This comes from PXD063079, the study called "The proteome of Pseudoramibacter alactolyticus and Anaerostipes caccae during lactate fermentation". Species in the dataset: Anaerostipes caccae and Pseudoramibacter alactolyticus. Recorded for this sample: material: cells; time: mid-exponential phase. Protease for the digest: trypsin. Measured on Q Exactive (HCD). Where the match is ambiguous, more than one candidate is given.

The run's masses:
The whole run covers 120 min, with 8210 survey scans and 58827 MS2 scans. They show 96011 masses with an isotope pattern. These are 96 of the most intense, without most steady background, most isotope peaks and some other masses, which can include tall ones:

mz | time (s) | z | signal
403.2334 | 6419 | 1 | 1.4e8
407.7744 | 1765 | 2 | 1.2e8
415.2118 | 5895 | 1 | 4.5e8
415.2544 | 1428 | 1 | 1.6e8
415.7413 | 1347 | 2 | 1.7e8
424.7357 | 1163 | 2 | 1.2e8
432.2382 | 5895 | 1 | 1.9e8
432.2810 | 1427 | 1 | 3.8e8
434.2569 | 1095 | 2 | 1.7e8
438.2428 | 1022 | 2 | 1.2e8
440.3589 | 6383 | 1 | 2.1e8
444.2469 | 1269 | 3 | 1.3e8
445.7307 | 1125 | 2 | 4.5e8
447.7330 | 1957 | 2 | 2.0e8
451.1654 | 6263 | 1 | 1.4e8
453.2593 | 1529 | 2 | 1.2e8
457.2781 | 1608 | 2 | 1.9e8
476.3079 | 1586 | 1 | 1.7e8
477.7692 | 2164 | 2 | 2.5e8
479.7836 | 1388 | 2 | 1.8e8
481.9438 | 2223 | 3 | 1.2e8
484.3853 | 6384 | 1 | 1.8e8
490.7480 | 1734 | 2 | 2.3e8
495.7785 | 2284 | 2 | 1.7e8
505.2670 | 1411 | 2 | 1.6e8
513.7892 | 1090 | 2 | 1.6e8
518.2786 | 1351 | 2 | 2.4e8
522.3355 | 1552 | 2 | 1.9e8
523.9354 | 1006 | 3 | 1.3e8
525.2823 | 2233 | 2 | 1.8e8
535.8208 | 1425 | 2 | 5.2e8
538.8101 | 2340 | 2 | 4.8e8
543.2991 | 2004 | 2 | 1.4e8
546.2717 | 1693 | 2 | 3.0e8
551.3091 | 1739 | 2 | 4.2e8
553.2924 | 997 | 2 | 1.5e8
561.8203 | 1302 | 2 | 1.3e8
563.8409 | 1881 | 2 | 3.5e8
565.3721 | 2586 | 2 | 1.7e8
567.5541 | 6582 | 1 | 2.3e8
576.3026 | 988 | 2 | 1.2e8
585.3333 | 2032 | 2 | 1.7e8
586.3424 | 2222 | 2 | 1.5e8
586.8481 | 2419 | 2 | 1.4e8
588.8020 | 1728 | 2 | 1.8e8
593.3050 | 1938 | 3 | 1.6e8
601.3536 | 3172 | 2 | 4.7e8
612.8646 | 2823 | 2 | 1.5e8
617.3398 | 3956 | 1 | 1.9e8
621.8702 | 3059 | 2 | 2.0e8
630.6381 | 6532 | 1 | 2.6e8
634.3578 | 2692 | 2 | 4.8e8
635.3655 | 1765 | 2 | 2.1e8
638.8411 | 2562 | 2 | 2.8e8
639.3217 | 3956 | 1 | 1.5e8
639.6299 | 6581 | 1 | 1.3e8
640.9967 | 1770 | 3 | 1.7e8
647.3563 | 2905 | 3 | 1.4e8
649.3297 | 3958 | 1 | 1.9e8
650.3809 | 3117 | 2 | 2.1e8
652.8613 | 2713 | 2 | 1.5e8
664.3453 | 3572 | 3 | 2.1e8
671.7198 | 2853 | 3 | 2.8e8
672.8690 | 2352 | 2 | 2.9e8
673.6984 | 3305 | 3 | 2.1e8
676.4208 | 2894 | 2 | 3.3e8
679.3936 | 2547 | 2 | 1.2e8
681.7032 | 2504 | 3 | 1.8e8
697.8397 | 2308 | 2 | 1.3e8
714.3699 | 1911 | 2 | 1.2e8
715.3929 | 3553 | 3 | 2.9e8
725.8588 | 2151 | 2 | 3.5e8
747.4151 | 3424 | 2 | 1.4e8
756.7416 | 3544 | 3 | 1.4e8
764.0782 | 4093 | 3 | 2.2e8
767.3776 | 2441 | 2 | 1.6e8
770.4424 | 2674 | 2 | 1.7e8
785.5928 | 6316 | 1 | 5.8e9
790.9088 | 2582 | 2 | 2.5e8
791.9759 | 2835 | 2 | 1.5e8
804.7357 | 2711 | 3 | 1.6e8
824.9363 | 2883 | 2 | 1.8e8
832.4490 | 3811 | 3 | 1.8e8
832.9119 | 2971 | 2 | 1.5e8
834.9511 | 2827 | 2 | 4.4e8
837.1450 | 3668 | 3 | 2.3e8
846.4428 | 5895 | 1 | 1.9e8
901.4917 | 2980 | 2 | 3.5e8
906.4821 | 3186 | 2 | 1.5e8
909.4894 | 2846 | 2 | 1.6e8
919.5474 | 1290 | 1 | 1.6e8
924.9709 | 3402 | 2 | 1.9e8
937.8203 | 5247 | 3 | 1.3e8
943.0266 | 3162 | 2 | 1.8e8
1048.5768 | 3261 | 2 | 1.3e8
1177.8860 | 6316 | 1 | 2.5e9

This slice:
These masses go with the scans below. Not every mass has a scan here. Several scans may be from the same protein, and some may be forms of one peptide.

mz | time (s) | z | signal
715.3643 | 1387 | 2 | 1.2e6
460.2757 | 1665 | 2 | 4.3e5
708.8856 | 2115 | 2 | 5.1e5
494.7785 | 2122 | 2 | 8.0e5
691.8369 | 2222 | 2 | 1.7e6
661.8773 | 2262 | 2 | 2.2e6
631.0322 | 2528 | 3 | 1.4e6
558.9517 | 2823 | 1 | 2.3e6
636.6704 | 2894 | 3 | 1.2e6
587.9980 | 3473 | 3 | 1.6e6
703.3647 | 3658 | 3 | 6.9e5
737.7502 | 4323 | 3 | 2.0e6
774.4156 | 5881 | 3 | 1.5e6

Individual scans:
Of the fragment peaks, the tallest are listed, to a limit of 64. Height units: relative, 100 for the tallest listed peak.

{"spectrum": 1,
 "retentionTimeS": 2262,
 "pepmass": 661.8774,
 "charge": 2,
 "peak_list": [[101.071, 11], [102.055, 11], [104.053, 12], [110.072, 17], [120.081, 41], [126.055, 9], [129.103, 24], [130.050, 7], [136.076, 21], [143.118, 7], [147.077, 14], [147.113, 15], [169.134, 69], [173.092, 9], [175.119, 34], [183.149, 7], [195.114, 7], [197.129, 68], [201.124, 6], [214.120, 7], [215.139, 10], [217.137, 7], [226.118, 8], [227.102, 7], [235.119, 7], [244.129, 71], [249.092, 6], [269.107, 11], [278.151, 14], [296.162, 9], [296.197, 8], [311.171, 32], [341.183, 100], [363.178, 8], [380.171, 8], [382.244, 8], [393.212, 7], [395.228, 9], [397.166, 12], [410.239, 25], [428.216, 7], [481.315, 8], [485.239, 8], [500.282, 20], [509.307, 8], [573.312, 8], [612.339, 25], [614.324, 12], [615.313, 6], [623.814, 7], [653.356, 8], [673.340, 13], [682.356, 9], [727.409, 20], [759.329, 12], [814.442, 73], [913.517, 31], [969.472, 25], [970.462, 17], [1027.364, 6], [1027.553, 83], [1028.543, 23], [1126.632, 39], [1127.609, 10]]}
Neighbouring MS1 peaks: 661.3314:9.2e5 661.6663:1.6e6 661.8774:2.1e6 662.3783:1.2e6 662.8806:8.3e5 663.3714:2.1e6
Candidate: VPVNVSLNPLDR
Match confidence: 0.99
From: ATP-dependent Clp protease ATP-binding subunit ClpX (clpX, B0MBM1, Anaerostipes caccae)
Assignments: a2 at 169.134; y1 at 175.119; b2 at 197.129; SL internal at 201.124; VN internal at 214.120; b3 at 296.197; PVN internal at 311.171; a4 at 382.244; b4-NH3 at 393.212; b4 at 410.239; a5 at 481.315; y4 at 500.282; b5 at 509.307; y11++ at 612.339; y5 at 614.324; p-NH3++ at 653.356; y6 at 727.409; y7 at 814.442; y8 at 913.517; y9 at 1027.553; y10 at 1126.632

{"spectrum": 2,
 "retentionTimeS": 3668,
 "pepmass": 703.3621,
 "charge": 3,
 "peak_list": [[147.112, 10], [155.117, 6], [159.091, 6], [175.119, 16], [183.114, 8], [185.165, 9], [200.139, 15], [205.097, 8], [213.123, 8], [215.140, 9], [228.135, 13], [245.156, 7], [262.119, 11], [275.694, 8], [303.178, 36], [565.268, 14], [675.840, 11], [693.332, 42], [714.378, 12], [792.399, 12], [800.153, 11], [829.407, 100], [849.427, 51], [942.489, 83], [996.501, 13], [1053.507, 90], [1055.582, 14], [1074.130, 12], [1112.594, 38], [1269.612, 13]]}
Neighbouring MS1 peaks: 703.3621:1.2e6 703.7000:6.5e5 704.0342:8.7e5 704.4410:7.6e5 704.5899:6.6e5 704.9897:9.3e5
Candidate: SREIIDDLIGFGVQFDQR
Match confidence: 0.90
From: L-aspartate oxidase (ANACAC_00671, B0MAU5, Anaerostipes caccae)
Assignments: y1 at 175.119; VQ-CO internal at 200.139; GF internal at 205.097; VQ internal at 228.135; GFG internal at 262.119; y2 at 303.178; y4 at 565.268; y5 at 693.332; b6 at 714.378; y6 at 792.399; b7 at 829.407; y7 at 849.427; b8 at 942.489; y9 at 1053.507; b9 at 1055.582; b10 at 1112.594

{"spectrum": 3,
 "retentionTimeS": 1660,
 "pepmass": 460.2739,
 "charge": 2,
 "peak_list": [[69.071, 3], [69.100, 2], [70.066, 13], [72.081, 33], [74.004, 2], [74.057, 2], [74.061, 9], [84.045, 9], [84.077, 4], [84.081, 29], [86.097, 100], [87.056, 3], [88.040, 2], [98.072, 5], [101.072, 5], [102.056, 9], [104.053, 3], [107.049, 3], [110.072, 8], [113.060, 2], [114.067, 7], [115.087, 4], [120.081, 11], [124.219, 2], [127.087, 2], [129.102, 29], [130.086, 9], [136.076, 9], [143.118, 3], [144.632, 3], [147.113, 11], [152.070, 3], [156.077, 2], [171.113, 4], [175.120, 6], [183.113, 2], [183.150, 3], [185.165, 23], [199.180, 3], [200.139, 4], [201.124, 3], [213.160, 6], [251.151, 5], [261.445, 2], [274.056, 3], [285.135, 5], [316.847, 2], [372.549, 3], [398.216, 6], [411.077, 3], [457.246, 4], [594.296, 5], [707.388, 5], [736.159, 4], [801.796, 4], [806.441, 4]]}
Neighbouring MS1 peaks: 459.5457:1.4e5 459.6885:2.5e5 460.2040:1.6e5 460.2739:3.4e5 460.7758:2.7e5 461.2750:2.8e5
Candidate: IVLHFYK
Match confidence: 0.98
From: HAD phosphatase, family IIIA (yqeG, B0MDU2, Anaerostipes caccae)
Assignments: imm V at 72.081; imm K-NH3 at 84.081; imm L/I at 86.097; imm H at 110.072; imm F at 120.081; y1-H2O at 129.102; y1-NH3 at 130.086; imm Y at 136.076; y1 at 147.113; a2 at 185.165; b2 at 213.160; LH internal at 251.151; HF internal at 285.135; LHF internal at 398.216; y3 at 457.246; y4 at 594.296; y5 at 707.388; y6 at 806.441

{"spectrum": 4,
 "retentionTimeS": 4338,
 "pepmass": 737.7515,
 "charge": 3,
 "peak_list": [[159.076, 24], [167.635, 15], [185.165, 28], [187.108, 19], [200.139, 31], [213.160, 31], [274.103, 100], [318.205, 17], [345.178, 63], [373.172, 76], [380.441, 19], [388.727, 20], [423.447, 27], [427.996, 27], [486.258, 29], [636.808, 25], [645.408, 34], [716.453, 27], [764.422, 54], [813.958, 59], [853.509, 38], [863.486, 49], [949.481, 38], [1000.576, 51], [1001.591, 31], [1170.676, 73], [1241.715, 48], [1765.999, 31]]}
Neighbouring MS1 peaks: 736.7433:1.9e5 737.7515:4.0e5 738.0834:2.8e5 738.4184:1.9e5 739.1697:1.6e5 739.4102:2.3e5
Candidate: SADVIVVGTGAAGLFHALFLPR
Match confidence: 0.99
From: L-aspartate oxidase (ANACAC_00671, B0MAU5, Anaerostipes caccae)
Assignments: b2 at 159.076; VI-CO internal at 185.165; VI internal at 213.160; b3 at 274.103; a4 at 345.178; b4 at 373.172; b5 at 486.258; y5 at 645.408; y6 at 716.453; y15++ at 764.422; y16++ at 813.958; y7 at 853.509; y17++ at 863.486; y8 at 1000.576; y10 at 1170.676; y11 at 1241.715

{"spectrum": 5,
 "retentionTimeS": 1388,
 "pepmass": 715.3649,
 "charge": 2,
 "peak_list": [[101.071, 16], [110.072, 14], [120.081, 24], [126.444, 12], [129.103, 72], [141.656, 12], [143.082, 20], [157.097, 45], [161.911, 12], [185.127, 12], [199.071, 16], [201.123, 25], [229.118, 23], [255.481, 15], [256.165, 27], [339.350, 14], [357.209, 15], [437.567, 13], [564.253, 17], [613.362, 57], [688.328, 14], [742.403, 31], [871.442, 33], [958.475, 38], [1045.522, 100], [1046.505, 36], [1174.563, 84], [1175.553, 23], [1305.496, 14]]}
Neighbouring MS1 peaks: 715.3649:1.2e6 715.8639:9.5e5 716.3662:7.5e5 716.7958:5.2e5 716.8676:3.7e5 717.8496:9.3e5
Candidate: GVVESSEEPVIER
Match confidence: 0.99
From: ATP-dependent Clp protease ATP-binding subunit ClpX (clpX, B0MBM1, Anaerostipes caccae)
Assignments: a2 at 129.103; b2 at 157.097; VE-CO internal at 201.123; VE internal at 229.118; b3 at 256.165; y5 at 613.362; b7 at 688.328; y6 at 742.403; y7 at 871.442; y8 at 958.475; y9 at 1045.522; y10 at 1174.563

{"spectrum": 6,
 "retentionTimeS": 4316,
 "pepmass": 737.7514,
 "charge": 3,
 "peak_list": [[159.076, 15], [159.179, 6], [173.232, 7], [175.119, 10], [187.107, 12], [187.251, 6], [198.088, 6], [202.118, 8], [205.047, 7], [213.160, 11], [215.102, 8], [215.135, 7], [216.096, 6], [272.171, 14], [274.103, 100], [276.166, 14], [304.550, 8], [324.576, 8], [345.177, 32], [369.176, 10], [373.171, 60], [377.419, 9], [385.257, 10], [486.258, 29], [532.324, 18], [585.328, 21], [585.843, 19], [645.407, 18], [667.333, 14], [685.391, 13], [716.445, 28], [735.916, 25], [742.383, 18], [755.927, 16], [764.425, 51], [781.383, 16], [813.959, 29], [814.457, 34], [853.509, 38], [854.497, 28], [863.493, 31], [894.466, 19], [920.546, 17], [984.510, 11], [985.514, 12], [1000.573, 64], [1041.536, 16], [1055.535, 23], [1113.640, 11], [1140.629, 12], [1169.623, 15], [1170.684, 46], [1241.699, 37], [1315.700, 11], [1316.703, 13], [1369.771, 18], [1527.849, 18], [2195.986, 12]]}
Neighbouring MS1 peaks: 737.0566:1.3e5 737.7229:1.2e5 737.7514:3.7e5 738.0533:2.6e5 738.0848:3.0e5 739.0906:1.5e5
Same precursor as scan 4 and at about the same time. The peaks in common include scan 4's y6, y7, y8, y10, y11, y15++, y16++ and y17++.
Candidate: SADVIVVGTGAAGLFHALFLPR
Match confidence: 0.99
From: L-aspartate oxidase (ANACAC_00671, B0MAU5, Anaerostipes caccae)
Assignments: b2 at 159.076; y1 at 175.119; DV-CO internal at 187.107; GTG-H2O internal at 198.088; VI internal at 213.160; DV internal at 215.102; GTG internal at 216.096; y2 at 272.171; b3 at 274.103; a4 at 345.177; b4 at 373.171; y3 at 385.257; b5 at 486.258; y4 at 532.324; b6 at 585.328; y10++ at 585.843; y5 at 645.407; y13++ at 685.391; y6 at 716.445; y14++ at 735.916; y15++ at 764.425; y16++ at 813.959; y16++ iso1 at 814.457; y7 at 853.509; y17-H2O++ at 854.497; y17++ at 863.493; y8 at 1000.573; y10 at 1170.684; y11 at 1241.699; y13 at 1369.771; y15 at 1527.849

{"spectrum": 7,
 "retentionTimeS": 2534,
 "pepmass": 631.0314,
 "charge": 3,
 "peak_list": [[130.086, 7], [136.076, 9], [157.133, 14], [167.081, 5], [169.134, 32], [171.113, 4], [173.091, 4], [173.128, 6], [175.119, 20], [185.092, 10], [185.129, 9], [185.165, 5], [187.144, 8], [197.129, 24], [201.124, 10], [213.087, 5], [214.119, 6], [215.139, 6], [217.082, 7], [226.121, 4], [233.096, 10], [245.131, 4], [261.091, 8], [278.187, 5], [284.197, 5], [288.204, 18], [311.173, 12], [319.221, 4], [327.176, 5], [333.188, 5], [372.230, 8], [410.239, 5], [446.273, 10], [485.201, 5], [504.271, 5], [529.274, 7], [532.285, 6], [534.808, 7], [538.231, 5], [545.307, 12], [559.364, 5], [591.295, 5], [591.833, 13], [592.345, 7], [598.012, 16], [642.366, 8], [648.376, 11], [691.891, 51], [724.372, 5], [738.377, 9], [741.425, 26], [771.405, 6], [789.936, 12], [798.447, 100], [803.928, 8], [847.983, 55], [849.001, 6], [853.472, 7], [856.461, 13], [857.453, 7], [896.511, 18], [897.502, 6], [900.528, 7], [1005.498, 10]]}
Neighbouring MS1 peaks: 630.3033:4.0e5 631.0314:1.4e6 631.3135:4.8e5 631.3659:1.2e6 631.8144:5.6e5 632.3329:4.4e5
Relative to scan 1, the neutral mass is about 568.33 Da heavier. The peaks in common include scan 1's b2, b4 and y1. Moved by the same mass, divided by the ion's charge: scan 1's y11++ to 896.511 (y16++ here).
Candidate: VPVNVSLNPLDREALVR
Match confidence: 0.99
From: ATP-dependent Clp protease ATP-binding subunit ClpX (clpX, B0MBM1, Anaerostipes caccae)
Assignments: AL-CO internal at 157.133; a2 at 169.134; SL-CO internal at 173.128; y1 at 175.119; AL internal at 185.129; b2 at 197.129; SL internal at 201.124; VN internal at 214.119; b3-H2O at 278.187; ALV internal at 284.197; PVN internal at 311.173; y6++ at 372.230; b4 at 410.239; y9++ at 534.808; y10++ at 591.833; y16+++ at 598.012; y11++ at 648.376; y12++ at 691.891; y13++ at 741.425; y14-NH3++ at 789.936; y14++ at 798.447; y15++ at 847.983; y16++ at 896.511

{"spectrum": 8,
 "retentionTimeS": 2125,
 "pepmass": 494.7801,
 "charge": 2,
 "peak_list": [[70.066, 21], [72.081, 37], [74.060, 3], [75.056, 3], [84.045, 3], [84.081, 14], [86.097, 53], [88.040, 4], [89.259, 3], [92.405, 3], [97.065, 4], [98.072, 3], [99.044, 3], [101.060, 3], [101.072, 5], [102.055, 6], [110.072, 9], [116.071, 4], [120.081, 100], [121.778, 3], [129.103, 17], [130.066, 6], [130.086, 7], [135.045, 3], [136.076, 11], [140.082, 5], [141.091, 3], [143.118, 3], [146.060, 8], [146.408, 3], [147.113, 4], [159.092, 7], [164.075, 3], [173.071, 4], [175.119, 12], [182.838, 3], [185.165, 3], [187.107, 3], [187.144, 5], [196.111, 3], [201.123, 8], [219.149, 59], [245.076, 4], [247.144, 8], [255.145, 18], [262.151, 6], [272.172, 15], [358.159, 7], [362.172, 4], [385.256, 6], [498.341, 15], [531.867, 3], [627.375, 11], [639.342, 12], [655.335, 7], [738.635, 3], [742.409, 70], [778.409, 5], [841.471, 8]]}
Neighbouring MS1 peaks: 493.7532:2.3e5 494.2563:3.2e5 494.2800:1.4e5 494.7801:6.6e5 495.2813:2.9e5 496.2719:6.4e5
Candidate: FVDELLPR
Match confidence: 0.99
From: L-aspartate oxidase (ANACAC_00671, B0MAU5, Anaerostipes caccae)
Assignments: imm P at 70.066; imm V at 72.081; imm E-H2O at 84.045; imm L/I at 86.097; imm D at 88.040; imm E at 102.055; imm F at 120.081; y1 at 175.119; a2 at 219.149; DE internal at 245.076; b2 at 247.144; y2-NH3 at 255.145; y2 at 272.172; DEL internal at 358.159; b3 at 362.172; y3 at 385.256; y4 at 498.341; y5 at 627.375; y6 at 742.409; y7 at 841.471

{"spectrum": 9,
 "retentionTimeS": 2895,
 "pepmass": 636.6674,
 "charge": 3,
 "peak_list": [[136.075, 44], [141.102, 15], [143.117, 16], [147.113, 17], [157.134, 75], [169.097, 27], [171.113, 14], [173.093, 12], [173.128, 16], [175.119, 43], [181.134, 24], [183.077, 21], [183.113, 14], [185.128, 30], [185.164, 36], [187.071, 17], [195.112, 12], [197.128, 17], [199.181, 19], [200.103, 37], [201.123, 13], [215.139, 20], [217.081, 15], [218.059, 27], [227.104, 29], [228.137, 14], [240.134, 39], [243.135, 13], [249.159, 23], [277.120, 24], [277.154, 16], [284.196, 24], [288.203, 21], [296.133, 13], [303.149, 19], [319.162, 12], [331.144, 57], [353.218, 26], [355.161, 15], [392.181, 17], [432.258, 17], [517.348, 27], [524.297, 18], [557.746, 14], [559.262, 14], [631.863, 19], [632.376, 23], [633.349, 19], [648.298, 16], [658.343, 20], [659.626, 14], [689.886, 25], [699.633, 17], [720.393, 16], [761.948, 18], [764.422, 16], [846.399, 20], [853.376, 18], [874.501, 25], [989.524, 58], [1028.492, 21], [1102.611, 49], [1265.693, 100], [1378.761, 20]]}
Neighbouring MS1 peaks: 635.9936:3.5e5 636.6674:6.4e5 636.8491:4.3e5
Candidate: AQC(cam)GIIYIDEIDKITR
Match confidence: 0.99
From: ATP-dependent Clp protease ATP-binding subunit ClpX (clpX, B0MBM1, Anaerostipes caccae)
Assignments: imm Y at 136.075; y1 at 175.119; b2-NH3 at 183.077; b2 at 200.103; GII internal at 284.196; C(cam)GI internal at 331.144; YID internal at 392.181; y4 at 517.348; y5 at 632.376; y10++ at 633.349; y11++ at 689.886; y7 at 874.501; y8 at 989.524; y9 at 1102.611; y10 at 1265.693; y11 at 1378.761

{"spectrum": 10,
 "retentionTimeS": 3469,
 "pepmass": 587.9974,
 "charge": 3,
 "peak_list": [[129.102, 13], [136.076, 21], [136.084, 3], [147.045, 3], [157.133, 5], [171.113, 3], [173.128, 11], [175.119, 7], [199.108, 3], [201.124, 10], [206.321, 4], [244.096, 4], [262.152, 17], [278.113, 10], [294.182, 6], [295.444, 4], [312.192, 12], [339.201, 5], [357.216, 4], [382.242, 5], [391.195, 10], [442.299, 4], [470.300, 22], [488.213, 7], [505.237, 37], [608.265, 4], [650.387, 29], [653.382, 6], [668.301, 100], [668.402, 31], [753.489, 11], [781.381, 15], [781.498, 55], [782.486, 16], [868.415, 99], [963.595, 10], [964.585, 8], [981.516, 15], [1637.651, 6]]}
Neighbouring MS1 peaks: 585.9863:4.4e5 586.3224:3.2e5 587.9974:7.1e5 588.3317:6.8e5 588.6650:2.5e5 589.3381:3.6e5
Candidate: KLDIPTLLSLYNESR
Match confidence: 0.99
From: 4Fe-4S binding domain protein (ANACAC_01178, B0MC87, Anaerostipes caccae)
Assignments: imm Y at 136.076; PT-CO internal at 171.113; LS-CO internal at 173.128; y1 at 175.119; PT internal at 199.108; LS internal at 201.124; NE internal at 244.096; y2 at 262.152; YN internal at 278.113; IPT-H2O internal at 294.182; IPT internal at 312.192; b3-H2O at 339.201; b3 at 357.216; b7-H2O++ at 382.242; y3 at 391.195; b4 at 470.300; y4-NH3 at 488.213; y4 at 505.237; b6-H2O at 650.387; y5 at 668.301; b6 at 668.402; y6 at 781.381; y7 at 868.415; b9-H2O at 963.595; b9-NH3 at 964.585; y8 at 981.516

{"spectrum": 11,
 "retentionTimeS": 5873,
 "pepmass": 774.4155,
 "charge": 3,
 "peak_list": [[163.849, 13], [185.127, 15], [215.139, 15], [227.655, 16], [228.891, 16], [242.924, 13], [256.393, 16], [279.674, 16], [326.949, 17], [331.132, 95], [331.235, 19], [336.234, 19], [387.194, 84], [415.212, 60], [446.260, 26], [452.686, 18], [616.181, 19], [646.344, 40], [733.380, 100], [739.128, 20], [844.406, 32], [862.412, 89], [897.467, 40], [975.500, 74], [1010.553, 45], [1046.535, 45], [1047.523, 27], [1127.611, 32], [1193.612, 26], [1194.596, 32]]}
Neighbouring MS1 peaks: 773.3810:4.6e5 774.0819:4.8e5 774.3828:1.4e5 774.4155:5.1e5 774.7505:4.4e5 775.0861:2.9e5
Candidate: LASNSLLESLVFALESAEDIAK isolated at M+1
Match confidence: 0.90
From: L-aspartate oxidase (ANACAC_00671, B0MAU5, Anaerostipes caccae)
Assignments: b2 at 185.127; y3 at 331.235; y4 at 446.260; y6 at 646.344; y7 at 733.380; y8-H2O at 844.406; y8 at 862.412; b9-H2O at 897.467; y9 at 975.500; b10-H2O at 1010.553; y10 at 1046.535; b11 at 1127.611; y11 at 1193.612

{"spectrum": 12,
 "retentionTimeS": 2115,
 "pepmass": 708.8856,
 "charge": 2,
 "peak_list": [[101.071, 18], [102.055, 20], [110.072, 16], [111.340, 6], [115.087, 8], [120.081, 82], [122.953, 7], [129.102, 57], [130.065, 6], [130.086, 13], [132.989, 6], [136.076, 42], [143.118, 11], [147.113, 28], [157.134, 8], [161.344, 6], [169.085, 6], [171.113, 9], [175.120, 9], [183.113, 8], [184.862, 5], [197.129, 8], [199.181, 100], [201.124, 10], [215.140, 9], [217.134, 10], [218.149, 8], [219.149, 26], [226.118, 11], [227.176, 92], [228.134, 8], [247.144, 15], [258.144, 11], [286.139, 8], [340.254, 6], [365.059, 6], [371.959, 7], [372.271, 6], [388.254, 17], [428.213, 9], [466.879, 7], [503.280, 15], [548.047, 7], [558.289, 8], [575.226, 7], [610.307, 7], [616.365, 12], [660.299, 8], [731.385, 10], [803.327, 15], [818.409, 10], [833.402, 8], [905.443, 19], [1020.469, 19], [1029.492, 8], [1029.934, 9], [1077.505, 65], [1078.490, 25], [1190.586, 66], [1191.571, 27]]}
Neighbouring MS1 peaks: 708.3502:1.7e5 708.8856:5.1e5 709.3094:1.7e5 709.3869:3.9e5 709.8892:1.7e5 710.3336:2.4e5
Candidate: ILLGDSSDIDLQK
Match confidence: 0.99
From: ATP-dependent Clp protease ATP-binding subunit ClpX (clpX, B0MBM1, Anaerostipes caccae)
Assignments: imm Q at 101.071; y1-H2O at 129.102; y1-NH3 at 130.086; LG-CO internal at 143.118; y1 at 147.113; LG internal at 171.113; a2 at 199.181; b2 at 227.176; y2-NH3 at 258.144; LGD internal at 286.139; b3 at 340.254; y3 at 388.254; y4 at 503.280; y5 at 616.365; y6 at 731.385; y7 at 818.409; y8 at 905.443; y9 at 1020.469; b10 at 1029.492; y10 at 1077.505; y11 at 1190.586

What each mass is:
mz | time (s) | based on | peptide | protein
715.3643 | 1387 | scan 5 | GVVESSEEPVIER | clpX
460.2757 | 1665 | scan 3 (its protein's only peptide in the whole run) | IVLHFYK | yqeG (rests on one peptide)
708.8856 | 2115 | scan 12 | ILLGDSSDIDLQK | clpX
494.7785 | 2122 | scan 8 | FVDELLPR | L-aspartate oxidase (B0MAU5)
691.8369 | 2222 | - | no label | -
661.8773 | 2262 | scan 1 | VPVNVSLNPLDR | clpX
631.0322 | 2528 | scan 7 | VPVNVSLNPLDREALVR | clpX
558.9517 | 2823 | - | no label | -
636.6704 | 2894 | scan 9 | AQC(cam)GIIYIDEIDKITR | clpX
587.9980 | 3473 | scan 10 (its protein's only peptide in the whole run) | KLDIPTLLSLYNESR | 4Fe-4S binding domain protein (B0MC87) (rests on one peptide)
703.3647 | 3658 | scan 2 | SREIIDDLIGFGVQFDQR | L-aspartate oxidase (B0MAU5)
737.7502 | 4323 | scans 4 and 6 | SADVIVVGTGAAGLFHALFLPR | L-aspartate oxidase (B0MAU5)
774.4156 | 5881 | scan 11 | LASNSLLESLVFALESAEDIAK isolated at M+1 | L-aspartate oxidase (B0MAU5)

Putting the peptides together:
- Scans 1, 5, 7, 9 and 12: 5 peptides of ATP-dependent Clp protease ATP-binding subunit ClpX (clpX, B0MBM1, Anaerostipes caccae). These scans cover residues 99-111, 175-190, 305-321 and 398-410 of its 433 residues.
- Scans 2, 4, 6, 8 and 11: 4 peptides of L-aspartate oxidase (ANACAC_00671, B0MAU5, Anaerostipes caccae). These scans cover residues 3-24, 84-101, 259-266 and 363-384 of its 435 residues.